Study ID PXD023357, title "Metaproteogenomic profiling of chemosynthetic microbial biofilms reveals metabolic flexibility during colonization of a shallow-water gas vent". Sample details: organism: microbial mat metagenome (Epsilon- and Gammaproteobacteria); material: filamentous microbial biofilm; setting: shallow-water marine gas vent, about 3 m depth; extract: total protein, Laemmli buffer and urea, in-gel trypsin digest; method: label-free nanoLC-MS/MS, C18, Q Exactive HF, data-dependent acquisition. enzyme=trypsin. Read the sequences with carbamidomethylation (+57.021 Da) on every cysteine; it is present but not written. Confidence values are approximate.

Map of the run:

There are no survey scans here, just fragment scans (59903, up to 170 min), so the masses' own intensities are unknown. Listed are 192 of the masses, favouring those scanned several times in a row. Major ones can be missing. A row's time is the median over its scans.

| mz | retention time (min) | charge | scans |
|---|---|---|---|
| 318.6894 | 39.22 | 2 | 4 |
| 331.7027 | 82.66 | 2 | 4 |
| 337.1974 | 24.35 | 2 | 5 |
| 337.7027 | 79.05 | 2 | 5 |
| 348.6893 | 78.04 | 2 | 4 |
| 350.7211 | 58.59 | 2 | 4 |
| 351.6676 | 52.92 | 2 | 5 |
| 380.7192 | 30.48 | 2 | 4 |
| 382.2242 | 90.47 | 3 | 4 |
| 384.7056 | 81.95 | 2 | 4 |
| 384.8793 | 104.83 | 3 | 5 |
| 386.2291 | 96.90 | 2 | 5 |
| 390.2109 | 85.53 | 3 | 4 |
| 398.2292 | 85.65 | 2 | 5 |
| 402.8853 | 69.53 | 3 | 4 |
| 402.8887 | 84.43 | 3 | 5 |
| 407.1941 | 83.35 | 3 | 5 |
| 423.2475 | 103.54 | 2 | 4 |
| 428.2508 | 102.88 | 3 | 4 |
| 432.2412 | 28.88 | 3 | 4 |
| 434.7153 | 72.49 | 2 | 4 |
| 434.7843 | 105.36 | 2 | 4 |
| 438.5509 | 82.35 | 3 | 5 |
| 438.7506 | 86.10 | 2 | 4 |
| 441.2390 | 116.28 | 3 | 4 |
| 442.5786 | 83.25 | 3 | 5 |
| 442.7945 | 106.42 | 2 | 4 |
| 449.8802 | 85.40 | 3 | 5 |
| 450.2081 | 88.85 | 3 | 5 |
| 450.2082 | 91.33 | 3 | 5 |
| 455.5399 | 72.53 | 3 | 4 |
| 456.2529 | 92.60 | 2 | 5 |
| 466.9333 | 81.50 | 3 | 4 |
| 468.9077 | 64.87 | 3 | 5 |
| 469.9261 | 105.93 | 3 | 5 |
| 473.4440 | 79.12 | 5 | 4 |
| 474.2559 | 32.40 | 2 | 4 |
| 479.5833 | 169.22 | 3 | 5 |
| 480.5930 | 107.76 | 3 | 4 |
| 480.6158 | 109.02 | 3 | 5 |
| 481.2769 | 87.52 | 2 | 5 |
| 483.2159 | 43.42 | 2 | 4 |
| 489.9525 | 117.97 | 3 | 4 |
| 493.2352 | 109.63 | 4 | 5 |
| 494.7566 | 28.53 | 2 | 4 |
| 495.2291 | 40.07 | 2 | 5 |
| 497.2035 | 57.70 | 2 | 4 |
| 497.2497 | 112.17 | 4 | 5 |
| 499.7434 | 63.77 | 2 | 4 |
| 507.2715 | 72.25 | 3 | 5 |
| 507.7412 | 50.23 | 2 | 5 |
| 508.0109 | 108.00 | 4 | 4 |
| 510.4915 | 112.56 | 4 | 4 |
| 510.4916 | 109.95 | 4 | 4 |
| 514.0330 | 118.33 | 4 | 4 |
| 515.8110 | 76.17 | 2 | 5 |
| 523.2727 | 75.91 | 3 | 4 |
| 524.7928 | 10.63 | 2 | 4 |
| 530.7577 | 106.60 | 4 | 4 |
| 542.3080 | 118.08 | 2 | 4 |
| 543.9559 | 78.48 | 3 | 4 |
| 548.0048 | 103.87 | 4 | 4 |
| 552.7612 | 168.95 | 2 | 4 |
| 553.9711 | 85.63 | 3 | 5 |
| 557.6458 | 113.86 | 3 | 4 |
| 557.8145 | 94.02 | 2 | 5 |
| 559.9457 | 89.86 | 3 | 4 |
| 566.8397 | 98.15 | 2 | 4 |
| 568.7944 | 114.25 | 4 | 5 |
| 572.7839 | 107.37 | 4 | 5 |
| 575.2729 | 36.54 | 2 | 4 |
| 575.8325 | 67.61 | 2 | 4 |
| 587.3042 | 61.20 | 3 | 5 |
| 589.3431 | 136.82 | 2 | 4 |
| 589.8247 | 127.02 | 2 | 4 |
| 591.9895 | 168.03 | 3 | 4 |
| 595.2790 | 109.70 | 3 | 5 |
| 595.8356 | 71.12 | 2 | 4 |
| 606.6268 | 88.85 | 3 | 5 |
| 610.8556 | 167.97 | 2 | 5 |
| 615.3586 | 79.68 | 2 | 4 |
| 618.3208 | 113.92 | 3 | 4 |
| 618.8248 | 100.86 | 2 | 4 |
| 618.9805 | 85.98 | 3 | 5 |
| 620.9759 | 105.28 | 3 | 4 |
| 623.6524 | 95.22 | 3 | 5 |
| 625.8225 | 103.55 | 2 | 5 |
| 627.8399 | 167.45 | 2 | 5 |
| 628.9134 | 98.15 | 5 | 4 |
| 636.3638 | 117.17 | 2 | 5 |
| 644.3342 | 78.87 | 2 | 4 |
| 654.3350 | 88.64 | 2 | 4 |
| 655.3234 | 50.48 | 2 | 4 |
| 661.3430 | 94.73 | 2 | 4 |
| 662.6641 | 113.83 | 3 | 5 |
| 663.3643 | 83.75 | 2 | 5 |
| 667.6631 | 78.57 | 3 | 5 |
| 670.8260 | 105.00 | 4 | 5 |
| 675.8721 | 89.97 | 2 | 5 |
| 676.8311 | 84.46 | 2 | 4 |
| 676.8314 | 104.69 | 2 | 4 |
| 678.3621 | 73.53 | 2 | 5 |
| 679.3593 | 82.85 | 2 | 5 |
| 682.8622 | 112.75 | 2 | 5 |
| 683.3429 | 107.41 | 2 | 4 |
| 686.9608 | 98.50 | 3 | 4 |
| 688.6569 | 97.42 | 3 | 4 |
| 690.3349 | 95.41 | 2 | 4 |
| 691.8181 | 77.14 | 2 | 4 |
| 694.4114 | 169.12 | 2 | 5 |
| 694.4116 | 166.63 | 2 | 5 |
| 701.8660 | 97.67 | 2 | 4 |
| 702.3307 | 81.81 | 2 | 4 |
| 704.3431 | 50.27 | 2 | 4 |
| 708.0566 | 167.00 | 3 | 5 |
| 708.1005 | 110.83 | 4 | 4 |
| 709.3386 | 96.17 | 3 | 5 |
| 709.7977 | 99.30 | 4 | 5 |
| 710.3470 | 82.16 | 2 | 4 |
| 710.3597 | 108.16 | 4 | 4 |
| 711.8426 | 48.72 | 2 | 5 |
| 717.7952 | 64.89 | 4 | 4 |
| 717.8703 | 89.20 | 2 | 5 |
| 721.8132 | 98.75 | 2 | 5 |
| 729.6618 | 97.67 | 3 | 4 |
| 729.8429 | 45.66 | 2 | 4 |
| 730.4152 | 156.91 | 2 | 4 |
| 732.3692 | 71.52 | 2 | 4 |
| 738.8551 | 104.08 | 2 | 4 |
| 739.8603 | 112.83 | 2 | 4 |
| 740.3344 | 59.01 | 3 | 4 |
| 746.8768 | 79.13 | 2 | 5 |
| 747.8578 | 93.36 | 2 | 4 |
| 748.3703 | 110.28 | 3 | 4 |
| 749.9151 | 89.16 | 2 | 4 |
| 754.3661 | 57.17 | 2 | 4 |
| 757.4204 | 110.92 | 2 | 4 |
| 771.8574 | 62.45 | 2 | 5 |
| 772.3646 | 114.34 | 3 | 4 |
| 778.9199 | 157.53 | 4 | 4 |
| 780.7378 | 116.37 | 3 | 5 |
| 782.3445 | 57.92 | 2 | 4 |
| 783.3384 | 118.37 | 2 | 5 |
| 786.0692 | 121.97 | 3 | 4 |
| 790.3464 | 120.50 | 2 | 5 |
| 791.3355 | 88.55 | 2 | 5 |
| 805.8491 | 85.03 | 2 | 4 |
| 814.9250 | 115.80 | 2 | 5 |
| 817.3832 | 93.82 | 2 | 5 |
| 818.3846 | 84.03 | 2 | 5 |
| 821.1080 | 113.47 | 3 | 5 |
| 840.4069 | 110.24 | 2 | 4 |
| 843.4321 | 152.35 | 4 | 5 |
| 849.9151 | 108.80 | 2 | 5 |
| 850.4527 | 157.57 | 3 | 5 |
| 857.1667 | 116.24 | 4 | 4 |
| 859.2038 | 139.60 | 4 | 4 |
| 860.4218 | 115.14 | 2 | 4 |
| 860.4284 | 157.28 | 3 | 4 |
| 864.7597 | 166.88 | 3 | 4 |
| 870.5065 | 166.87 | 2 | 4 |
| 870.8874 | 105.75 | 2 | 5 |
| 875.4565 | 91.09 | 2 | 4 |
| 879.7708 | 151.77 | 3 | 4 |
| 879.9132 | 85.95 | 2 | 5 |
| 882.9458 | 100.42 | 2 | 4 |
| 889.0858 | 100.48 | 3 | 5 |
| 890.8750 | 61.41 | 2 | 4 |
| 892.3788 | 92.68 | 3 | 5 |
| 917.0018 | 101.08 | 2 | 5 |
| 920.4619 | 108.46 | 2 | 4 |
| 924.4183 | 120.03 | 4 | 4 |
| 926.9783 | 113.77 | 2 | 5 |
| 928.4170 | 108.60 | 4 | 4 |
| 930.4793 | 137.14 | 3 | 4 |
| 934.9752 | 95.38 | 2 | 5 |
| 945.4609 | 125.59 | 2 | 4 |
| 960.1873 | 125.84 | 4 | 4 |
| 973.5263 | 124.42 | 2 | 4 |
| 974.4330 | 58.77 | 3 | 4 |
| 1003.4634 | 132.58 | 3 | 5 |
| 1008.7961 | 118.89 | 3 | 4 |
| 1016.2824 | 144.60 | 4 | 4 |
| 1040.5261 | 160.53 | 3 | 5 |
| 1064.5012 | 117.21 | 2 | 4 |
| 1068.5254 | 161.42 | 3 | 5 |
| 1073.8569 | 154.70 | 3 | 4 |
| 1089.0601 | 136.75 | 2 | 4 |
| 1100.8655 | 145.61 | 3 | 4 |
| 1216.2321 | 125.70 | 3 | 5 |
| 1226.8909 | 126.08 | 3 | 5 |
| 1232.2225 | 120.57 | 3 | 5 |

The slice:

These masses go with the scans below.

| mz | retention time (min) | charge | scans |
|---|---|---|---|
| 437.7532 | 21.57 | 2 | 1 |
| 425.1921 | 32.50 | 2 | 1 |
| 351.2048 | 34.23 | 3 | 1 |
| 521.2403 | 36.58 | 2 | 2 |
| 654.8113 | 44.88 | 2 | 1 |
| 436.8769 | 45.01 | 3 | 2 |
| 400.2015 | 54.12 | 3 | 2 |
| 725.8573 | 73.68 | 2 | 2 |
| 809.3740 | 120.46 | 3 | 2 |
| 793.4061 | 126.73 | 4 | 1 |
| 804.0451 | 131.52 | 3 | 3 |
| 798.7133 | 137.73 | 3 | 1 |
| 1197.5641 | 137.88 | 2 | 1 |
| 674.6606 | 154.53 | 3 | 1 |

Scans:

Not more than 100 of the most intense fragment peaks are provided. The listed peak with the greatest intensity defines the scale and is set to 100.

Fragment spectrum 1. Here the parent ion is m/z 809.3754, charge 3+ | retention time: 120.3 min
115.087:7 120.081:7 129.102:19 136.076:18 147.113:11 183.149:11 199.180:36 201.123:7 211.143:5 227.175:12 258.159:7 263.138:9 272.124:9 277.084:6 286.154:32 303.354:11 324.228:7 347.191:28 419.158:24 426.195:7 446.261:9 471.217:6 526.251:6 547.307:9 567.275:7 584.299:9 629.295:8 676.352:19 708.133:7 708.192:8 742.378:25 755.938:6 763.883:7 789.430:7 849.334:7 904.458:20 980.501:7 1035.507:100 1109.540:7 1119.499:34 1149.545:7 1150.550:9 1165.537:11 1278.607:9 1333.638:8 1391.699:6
Putative IDs:
  AAEM(ox)PIIM(ox)ASTEGGMDIETVAEK 0.50
  AAEM(ox)PIIMASTEGGM(ox)DIETVAEK 0.50
Too few site-determining ions to place the modification firmly.
Fragment annotation (first sequence): y9 = 1035.507; internal II-28 = 199.180; y3 = 347.191; b7 = 742.378; b4 = 419.158; y8 = 904.458; y1-18 = 129.102; y6 = 676.352; internal II = 227.175; internal PI-28 = 183.149; y1 = 147.113; y11 isotope = 1150.550; b3 = 272.124; y5 = 547.307; y4 = 446.261; b6 = 629.295; internal TV = 201.123; y11 = 1149.545; internal PII = 324.228; y7 = 789.430; a2 = 115.087; internal EM(ox) = 277.084; internal PI = 211.143

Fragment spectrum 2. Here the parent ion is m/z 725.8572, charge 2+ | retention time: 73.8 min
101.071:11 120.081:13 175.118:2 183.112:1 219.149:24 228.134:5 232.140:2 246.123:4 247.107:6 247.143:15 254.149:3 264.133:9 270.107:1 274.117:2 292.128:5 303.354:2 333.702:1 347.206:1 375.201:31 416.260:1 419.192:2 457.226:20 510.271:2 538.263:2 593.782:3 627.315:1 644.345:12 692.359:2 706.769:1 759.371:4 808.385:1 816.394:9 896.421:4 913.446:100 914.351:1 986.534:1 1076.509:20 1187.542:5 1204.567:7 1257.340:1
Putative IDs:
  FVQYPGDNNALGR 0.99
Fragment annotation: y9 = 913.446; b3 = 375.201; a2 = 219.149; y10 = 1076.509; y9(2+) = 457.226; b2 = 247.143; F immonium = 120.081; y6 = 644.345; Q immonium = 101.071; internal QY-28 = 264.133; y8 = 816.394; y11 = 1204.567; internal QY = 292.128; y11-17 = 1187.542; internal VQ = 228.134; y9-17 = 896.421; y7 = 759.371; y11-18(2+) = 593.782; y2 = 232.140; b4 = 538.263; y1 = 175.118; a4 = 510.271; internal PGD = 270.107; y6-17 = 627.315; y4 = 416.260; a3 = 347.206

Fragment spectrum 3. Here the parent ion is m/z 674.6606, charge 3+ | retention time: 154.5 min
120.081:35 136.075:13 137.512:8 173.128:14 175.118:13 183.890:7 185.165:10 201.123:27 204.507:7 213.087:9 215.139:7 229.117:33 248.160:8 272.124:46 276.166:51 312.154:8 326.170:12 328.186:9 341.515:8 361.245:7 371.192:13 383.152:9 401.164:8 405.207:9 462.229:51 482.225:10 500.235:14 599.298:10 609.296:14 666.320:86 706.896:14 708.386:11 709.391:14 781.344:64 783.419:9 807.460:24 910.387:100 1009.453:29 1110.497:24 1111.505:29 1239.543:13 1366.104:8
Putative IDs:
  GDLVEVALDTVEDGFGETR 0.98
Fragment annotation: y8 = 910.387; y6 = 666.320; y7 = 781.344; y2 = 276.166; y4 = 462.229; F immonium = 120.081; internal DL = 229.117; y9 = 1009.453; y10 isotope = 1111.505; internal TV = 201.123; y10 = 1110.497; internal TV-28 = 173.128; y5 = 609.296; y1 = 175.118; y3 = 405.207; internal DLV = 328.186; internal VEDG = 401.164

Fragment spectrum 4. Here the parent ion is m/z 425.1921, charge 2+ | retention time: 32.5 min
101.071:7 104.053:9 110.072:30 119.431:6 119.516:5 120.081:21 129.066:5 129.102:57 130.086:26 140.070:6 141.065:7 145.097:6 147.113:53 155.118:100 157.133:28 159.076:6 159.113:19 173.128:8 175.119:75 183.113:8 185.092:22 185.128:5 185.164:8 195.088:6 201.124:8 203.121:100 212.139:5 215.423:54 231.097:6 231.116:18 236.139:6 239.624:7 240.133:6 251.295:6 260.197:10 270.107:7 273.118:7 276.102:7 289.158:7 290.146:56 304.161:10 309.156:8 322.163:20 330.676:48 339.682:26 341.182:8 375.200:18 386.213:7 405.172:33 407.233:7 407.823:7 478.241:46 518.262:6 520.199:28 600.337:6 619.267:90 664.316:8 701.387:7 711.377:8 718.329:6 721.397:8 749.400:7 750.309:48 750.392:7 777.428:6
Putative IDs:
  VMVDDN(deam)R 0.99
Fragment annotation: a2 = 203.121; y5 = 619.267; y1 = 175.119; y2 = 290.146; y6 = 750.309; y3 = 405.172; y4 = 520.199; b2 = 231.116; M immonium = 104.053; y2-17 = 273.118

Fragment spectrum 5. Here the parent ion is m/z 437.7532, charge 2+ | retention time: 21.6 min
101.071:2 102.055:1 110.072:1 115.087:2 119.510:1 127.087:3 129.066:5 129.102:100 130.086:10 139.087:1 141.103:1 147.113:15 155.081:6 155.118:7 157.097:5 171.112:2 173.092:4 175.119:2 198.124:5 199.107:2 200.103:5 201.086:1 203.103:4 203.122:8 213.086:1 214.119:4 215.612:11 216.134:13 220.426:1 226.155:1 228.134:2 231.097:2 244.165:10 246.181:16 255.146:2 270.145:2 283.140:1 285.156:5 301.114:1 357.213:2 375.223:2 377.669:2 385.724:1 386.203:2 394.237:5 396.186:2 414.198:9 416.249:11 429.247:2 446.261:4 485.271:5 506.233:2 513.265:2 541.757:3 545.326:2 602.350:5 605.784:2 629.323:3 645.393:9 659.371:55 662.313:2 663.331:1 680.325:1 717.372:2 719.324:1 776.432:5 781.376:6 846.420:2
Putative IDs:
  SKGGVAEVK 0.99
Fragment annotation: y1-18 = 129.102; y7 = 659.371; y2 = 246.181; y1 = 147.113; b2 = 216.134; y1-17 = 130.086; y6 = 602.350; b2-18 = 198.124; y8(2+) = 394.237; internal GGVA = 285.156; y4 = 446.261; internal GGV = 214.119; b7 = 629.323; y3 = 375.223; b2-17 = 199.107; b3-18 = 255.146; internal GVA = 228.134; y3-18 = 357.213; b5 = 429.247; y5 = 545.326; E immonium = 102.055; y8-17(2+) = 385.724

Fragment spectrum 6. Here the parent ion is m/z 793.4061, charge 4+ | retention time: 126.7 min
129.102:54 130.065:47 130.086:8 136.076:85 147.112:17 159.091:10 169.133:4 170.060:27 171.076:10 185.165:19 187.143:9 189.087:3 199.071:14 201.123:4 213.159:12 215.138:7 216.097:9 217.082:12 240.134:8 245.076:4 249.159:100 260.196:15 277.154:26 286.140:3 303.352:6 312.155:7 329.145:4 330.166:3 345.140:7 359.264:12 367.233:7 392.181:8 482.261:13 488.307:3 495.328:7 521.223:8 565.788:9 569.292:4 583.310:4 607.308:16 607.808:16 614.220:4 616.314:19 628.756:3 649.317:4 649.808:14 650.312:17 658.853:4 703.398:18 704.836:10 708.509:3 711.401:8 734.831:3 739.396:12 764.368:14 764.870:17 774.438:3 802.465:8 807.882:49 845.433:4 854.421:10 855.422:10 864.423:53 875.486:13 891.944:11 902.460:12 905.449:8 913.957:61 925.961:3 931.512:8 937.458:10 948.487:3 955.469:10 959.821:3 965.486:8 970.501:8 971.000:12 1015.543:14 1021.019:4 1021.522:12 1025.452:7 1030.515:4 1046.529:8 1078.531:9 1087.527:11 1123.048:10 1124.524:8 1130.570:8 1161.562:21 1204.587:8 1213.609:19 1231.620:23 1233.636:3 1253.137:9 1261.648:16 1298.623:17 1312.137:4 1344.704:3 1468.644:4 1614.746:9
Putative IDs:
  YIDDKPVAIDTIVVSTQHDEEVSQEVLK 0.98
Fragment annotation: a2 = 249.159; Y immonium = 136.076; y16(2+) = 913.957; y1-18 = 129.102; y15(2+) = 864.423; b2 = 277.154; b11 = 1231.620; b11(2+) = 616.314; b11-18 = 1213.609; internal IV-28 = 185.165; y6 = 703.398; y1 = 147.112; b11-18(2+) isotope = 607.808; b11-18(2+) = 607.308; y2 = 260.196; b9 = 1015.543; internal DT-18 = 199.071; b8 = 902.460; y17(2+) isotope = 971.000; y3 = 359.264; internal IV = 213.159; internal DT = 217.082; y15-18(2+) = 855.422; internal ST-18 = 171.076; y19(2+) = 1078.531; internal SQ = 216.097; internal TI-28 = 187.143; b10(2+) = 565.788; y7 = 802.465; y16-17(2+) = 905.449; y17(2+) = 970.501; y8 = 931.512; y26(3+) = 965.486; b10 = 1130.570; b3 = 392.181; y1-17 = 130.086; internal IDT-18 = 312.155; internal TI = 215.138; internal SQE = 345.140; y18(2+) = 1021.019; internal DE = 245.076; internal ST = 189.087; b12 = 1344.704; y4 = 488.307; internal IDT = 330.166

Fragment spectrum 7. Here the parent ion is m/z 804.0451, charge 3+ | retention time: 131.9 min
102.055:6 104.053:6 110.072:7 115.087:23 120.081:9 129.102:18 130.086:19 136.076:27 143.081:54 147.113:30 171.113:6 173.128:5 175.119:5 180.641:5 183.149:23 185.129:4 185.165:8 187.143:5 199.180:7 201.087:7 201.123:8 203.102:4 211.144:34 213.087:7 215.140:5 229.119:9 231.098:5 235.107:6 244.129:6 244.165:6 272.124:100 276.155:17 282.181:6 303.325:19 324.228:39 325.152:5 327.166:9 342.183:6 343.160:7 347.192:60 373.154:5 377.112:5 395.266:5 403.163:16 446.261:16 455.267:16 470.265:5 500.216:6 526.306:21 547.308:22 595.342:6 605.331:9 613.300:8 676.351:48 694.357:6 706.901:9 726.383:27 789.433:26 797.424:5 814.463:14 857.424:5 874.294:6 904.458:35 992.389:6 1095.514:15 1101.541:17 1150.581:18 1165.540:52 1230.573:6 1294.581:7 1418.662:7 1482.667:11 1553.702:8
Putative IDs:
  AAEMPIIMASTEGGM(ox)DIETVAEK 0.99
Fragment annotation: b3 = 272.124; y3 = 347.192; b2 = 143.081; y11 = 1165.540; y6 = 676.351; internal PII = 324.228; y8 = 904.458; internal PI = 211.144; y1 = 147.113; b7 = 726.383; y7 = 789.433; a2 = 115.087; internal PI-28 = 183.149; y5 = 547.308; internal PIIMA = 526.306; y1-17 = 130.086; y1-18 = 129.102; y2 = 276.155; y11-64 = 1101.541; b4 = 403.163; y4 = 446.261; internal MPII = 455.267; y14 = 1482.667; internal DI = 229.119; b6 = 613.300; y15 = 1553.702; internal TV = 201.123; y12 = 1294.581; y14-64 = 1418.662; internal TE-18 = 213.087; internal AE = 201.087; b5 = 500.216; E immonium = 102.055; internal MPI = 342.183; M immonium = 104.053; a3 = 244.129; internal VA = 171.113; b8 = 857.424; internal GGM(ox)D = 377.112; internal TV-28 = 173.128; internal TE = 231.098; internal TE-28 = 203.102

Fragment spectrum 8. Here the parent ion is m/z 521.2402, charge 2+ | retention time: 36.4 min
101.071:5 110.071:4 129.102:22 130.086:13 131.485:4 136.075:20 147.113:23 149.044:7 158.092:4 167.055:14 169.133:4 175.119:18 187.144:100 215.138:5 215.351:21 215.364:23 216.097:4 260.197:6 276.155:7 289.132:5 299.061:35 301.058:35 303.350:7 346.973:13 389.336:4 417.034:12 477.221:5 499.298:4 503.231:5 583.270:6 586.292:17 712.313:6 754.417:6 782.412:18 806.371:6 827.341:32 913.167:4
Putative IDs: no peptide assigned

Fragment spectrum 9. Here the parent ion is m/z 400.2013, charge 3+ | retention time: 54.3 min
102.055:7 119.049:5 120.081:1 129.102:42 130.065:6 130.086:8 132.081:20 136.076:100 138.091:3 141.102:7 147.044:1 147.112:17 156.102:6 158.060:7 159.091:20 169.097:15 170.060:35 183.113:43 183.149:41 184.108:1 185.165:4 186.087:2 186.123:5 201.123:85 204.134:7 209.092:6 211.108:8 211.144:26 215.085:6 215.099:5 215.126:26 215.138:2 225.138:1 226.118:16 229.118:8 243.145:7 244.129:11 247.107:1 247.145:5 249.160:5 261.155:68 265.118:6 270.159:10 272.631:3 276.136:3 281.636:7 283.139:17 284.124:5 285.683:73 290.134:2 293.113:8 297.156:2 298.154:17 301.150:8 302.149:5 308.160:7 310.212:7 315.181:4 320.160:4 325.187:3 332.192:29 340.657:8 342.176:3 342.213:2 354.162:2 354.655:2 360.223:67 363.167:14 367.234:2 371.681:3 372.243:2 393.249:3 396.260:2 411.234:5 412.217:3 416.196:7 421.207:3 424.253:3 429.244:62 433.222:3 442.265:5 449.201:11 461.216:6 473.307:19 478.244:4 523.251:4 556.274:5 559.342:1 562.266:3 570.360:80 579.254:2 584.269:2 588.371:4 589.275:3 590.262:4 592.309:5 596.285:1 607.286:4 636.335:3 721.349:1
Putative IDs:
  WKYEYPANK 0.99
Fragment annotation: Y immonium = 136.076; y2 = 261.155; y4 = 429.244; y1-18 = 129.102; y3 = 332.192; y4(2+) = 215.126; W immonium = 159.091; b2-17 = 298.154; internal PAN = 283.139; y1 = 147.112; y2-17 = 244.129; y1-17 = 130.086; E immonium = 102.055; y2-18 = 243.145; b3-17 = 461.216; y4-18 = 411.234; y5 = 592.309; b3 = 478.244; b4 = 607.286; b2 = 315.181; b4-17 = 590.262; y4-17 = 412.217; internal KYE = 421.207; b4-18 = 589.275; internal KYEY = 584.269; y6 = 721.349

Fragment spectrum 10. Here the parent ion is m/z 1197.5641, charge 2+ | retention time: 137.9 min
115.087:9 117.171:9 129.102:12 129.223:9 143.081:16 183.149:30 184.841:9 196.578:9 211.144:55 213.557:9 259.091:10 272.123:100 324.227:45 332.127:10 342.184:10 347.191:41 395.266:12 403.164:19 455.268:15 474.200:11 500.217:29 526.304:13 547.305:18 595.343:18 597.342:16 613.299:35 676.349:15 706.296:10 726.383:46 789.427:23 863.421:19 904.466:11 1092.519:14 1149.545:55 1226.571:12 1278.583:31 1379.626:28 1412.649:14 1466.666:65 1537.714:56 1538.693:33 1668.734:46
Compared with scan 7, this peptide measures about 16.00 Da lighter. Shared peaks include that scan's b5, b6, b7, y3, y5, y6, y7 and y8. Shifted by that mass: that scan's y11 to 1149.545, y12 to 1278.583, y14 to 1466.666, y15 to 1537.714.
Putative IDs:
  AAEMPIIMASTEGGMDIETVAEK 0.99
Fragment annotation: b3 = 272.123; y14 = 1466.666; y15 = 1537.714; internal PI = 211.144; y11 = 1149.545; b7 = 726.383; y16 = 1668.734; internal PII = 324.227; y3 = 347.191; b6 = 613.299; y12 = 1278.583; internal PI-28 = 183.149; b5 = 500.217; y13 = 1379.626; y7 = 789.427; b4 = 403.164; y5 = 547.305; b2 = 143.081; internal MPII = 455.268; y6 = 676.349; y10 = 1092.519; internal PIIMA = 526.304; y1-18 = 129.102; y8 = 904.466; internal MPI = 342.184; internal AEM = 332.127; a2 = 115.087

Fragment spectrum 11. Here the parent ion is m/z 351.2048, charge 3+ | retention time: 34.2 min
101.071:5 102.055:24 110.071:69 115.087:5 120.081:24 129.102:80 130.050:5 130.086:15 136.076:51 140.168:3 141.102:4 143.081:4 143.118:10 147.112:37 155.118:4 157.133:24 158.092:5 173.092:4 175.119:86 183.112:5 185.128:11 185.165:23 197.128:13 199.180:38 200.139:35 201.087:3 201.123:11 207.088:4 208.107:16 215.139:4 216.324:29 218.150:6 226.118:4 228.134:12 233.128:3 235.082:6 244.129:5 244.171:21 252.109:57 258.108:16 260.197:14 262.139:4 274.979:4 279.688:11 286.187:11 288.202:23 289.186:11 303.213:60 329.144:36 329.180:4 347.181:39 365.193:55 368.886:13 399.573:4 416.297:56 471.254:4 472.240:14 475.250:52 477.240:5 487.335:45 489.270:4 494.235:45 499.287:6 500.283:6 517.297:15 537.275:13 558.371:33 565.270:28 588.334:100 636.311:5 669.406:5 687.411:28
Putative IDs:
  HNIEAAIKR 0.99
Fragment annotation: y1 = 175.119; H immonium = 110.071; y2 = 303.213; b2 = 252.109; y3 = 416.297; b3 = 365.193; y4 = 487.335; b4 = 494.235; b3-18 = 347.181; y3-17(2+) = 200.139; y5 = 558.371; b5 = 565.270; y6 = 687.411; internal AI-28 = 157.133; E immonium = 102.055; y4(2+) = 244.171; a5 = 537.275; internal NI = 228.134; y5(2+) = 279.688; internal AI = 185.128; y2-17 = 286.187; b2-17 = 235.082; b6 = 636.311; y1-17 = 158.092; y6-18 = 669.406; internal AA-28 = 115.087; internal EA-28 = 173.092; internal AA = 143.081; internal EA = 201.087

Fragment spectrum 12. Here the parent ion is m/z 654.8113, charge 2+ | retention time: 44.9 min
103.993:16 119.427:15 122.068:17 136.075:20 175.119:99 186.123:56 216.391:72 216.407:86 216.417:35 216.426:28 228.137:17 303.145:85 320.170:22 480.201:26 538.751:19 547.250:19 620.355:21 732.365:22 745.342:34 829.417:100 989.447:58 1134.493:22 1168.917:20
Putative IDs:
  YRCPPAPYER 0.99
Fragment annotation: y7 = 829.417; y1 = 175.119; b2-17 = 303.145; y8 = 989.447; b6 = 745.342; b3 = 480.201; y6 = 732.365; b2 = 320.170; b9 = 1134.493; Y immonium = 136.075; y4-17 = 547.250

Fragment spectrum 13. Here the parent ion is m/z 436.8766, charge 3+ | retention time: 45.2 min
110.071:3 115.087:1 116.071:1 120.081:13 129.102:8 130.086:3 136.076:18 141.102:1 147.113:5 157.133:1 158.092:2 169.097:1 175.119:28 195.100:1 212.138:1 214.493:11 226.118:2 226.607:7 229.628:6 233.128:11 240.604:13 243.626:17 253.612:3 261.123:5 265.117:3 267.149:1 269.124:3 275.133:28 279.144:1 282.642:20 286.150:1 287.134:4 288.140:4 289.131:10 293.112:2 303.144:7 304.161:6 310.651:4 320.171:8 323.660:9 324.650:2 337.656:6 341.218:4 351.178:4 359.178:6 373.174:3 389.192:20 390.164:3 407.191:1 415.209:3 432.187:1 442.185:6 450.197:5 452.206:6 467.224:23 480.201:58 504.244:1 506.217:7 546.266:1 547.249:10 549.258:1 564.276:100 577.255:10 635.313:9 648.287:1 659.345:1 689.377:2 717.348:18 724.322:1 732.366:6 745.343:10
Same neutral mass as scan 12, at another charge and at about the same time. Recurring here: that scan's b2, b3, b6, y1 and y6.
Putative IDs:
  YRCPPAPYER 0.99
Fragment annotation: y4 = 564.276; b3 = 480.201; y1 = 175.119; y3 = 467.224; y4(2+) = 282.642; Y immonium = 136.076; a6 = 717.348; b3(2+) = 240.604; internal PY-28 = 233.128; b4(2+) = 289.131; y4-17 = 547.249; b4 = 577.255; b6 = 745.343; y5 = 635.313; b2 = 320.171; b2-17 = 303.144; y2 = 304.161; a3 = 452.206; b5(2+) = 337.656; y6 = 732.366; internal PY = 261.123; y3-17 = 450.197; y2-17 = 287.134; internal YE-28 = 265.117; internal PYE = 390.164; y7(2+) = 415.209; b6(2+) = 373.174; y1-17 = 158.092; internal YE = 293.112; internal PA-28 = 141.102; a4 = 549.258; y2-18 = 286.150; internal PA = 169.097; y4-18 = 546.266

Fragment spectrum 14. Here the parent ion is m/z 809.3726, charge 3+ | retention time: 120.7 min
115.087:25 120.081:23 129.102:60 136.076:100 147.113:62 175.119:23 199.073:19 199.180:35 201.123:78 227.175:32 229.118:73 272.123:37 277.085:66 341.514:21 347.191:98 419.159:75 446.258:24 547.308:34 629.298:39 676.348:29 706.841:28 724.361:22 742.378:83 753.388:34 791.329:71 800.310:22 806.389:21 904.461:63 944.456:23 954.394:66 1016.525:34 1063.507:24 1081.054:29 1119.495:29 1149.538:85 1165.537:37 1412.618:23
Compared with scan 7, the neutral mass is about 15.98 Da heavier. Recurring here: scan 7's b3, y1, y3, y4, y5, y6, y8 and y11. Moved by the same mass: that scan's b6 to 629.298, b7 to 742.378.
Putative IDs:
  AAEM(ox)PIIMASTEGGM(ox)DIETVAEK 0.95
Fragment annotation: y3 = 347.191; b7 = 742.378; b4 = 419.159; y8 = 904.461; y1 = 147.113; y1-18 = 129.102; b6 = 629.298; b3 = 272.123; y11 = 1165.537; y5 = 547.308; y6 = 676.348; a2 = 115.087; y4 = 446.258; b9 = 944.456

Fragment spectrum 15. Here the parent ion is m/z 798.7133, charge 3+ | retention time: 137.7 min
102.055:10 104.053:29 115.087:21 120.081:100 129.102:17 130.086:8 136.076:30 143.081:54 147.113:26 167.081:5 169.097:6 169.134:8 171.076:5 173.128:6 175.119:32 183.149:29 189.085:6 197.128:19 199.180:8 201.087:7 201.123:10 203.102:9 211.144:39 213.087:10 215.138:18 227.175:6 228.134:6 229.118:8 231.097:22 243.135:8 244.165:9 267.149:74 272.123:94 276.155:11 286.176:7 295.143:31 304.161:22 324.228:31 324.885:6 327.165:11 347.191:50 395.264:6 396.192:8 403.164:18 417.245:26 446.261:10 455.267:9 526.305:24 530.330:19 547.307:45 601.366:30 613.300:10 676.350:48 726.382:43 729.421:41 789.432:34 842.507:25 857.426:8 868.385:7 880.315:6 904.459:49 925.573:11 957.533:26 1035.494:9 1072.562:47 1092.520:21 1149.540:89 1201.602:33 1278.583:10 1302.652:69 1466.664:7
Same neutral mass as scan 10, at another charge and at about the same time. Recurring here: scan 10's y5, y6, y7, y8, y10, y11, y12 and y14.
Putative IDs:
  AAEMPIIMASTEGGMDIETVAEK 0.99
Fragment annotation: b3 = 272.123; y11 = 1149.540; b2 = 143.081; y3 = 347.191; y8 = 904.459; y6 = 676.350; y5 = 547.307; b7 = 726.382; internal PI = 211.144; y7 = 789.432; internal PII = 324.228; internal PI-28 = 183.149; M immonium = 104.053; y1 = 147.113; internal PIIMA = 526.305; internal TE = 231.097; a2 = 115.087; y10 = 1092.520; internal IE-28 = 215.138; b4 = 403.164; y1-18 = 129.102; y2 = 276.155; internal TV = 201.123; y12 = 1278.583; E immonium = 102.055; y4 = 446.261; internal TE-18 = 213.087; b6 = 613.300; y9 = 1035.494; internal MPII = 455.267; internal TE-28 = 203.102; b8 = 857.426; internal IE = 243.135; y1-17 = 130.086; internal II-28 = 199.180; internal DI = 229.118; internal AE = 201.087; y14 = 1466.664; internal TV-28 = 173.128; internal II = 227.175; internal ST = 189.085; internal ST-18 = 171.076
Another precursor seems to contribute: FFTEDDIQAIIER, 2+, precursor 798.90. Ions: y1 = 175.119; b2 = 295.143; y2 = 304.161; b3 = 396.192; y3 = 417.245; y4 = 530.330; y5 = 601.366; y6 = 729.421; y7 = 842.507; y8 = 957.533; y9 = 1072.562; y10 = 1201.602; y11 = 1302.652

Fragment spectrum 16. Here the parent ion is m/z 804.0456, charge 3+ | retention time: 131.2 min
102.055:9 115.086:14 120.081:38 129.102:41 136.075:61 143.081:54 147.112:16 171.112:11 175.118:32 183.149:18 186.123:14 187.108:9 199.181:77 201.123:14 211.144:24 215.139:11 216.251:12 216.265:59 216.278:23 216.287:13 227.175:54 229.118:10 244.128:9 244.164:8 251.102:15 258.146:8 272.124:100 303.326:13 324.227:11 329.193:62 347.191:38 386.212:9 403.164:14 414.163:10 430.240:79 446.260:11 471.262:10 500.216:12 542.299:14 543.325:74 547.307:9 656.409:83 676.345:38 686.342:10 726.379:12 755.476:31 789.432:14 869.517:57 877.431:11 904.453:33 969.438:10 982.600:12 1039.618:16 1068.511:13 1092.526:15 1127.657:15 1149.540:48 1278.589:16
The same precursor as scan 7. A modification may sit on another residue here, which would move the fragments between the two sites. Shared peaks include scan 7's b7, y1, y3, y4, y5, y6, y7 and y8.
Putative IDs:
  AAEMPIIM(ox)ASTEGGMDIETVAEK 0.99
Fragment annotation: b3 = 272.124; b2 = 143.081; y11 = 1149.540; y1-18 = 129.102; y6 = 676.345; y3 = 347.191; y8 = 904.453; y1 = 147.112; y12 = 1278.589; y10 = 1092.526; a2 = 115.086; internal PIIM(ox)A = 542.299; b4 = 403.164; y7 = 789.432; b7 = 726.379; b5 = 500.216; internal PII = 324.227; y4 = 446.260; internal PIIM(ox) = 471.262; y5 = 547.307; E immonium = 102.055; y7-18(2+) = 386.212; a3 = 244.128; y2-18 = 258.146

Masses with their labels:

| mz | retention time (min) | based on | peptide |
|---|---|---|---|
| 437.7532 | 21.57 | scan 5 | SKGGVAEVK |
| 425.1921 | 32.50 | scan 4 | VMVDDN(deam)R |
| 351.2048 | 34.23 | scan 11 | HNIEAAIKR |
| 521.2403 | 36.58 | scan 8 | unknown |
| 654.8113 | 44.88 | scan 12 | YRCPPAPYER |
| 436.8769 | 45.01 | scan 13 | YRCPPAPYER |
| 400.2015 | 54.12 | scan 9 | WKYEYPANK |
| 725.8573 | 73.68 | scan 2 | FVQYPGDNNALGR |
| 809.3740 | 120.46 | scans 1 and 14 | AAEM(ox)PIIMASTEGGM(ox)DIETVAEK |
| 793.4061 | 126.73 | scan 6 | YIDDKPVAIDTIVVSTQHDEEVSQEVLK |
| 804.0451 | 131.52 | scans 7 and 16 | AAEMPIIMASTEGGM(ox)DIETVAEK |
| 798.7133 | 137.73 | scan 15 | AAEMPIIMASTEGGMDIETVAEK |
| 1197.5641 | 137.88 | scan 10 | AAEMPIIMASTEGGMDIETVAEK |
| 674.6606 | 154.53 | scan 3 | GDLVEVALDTVEDGFGETR |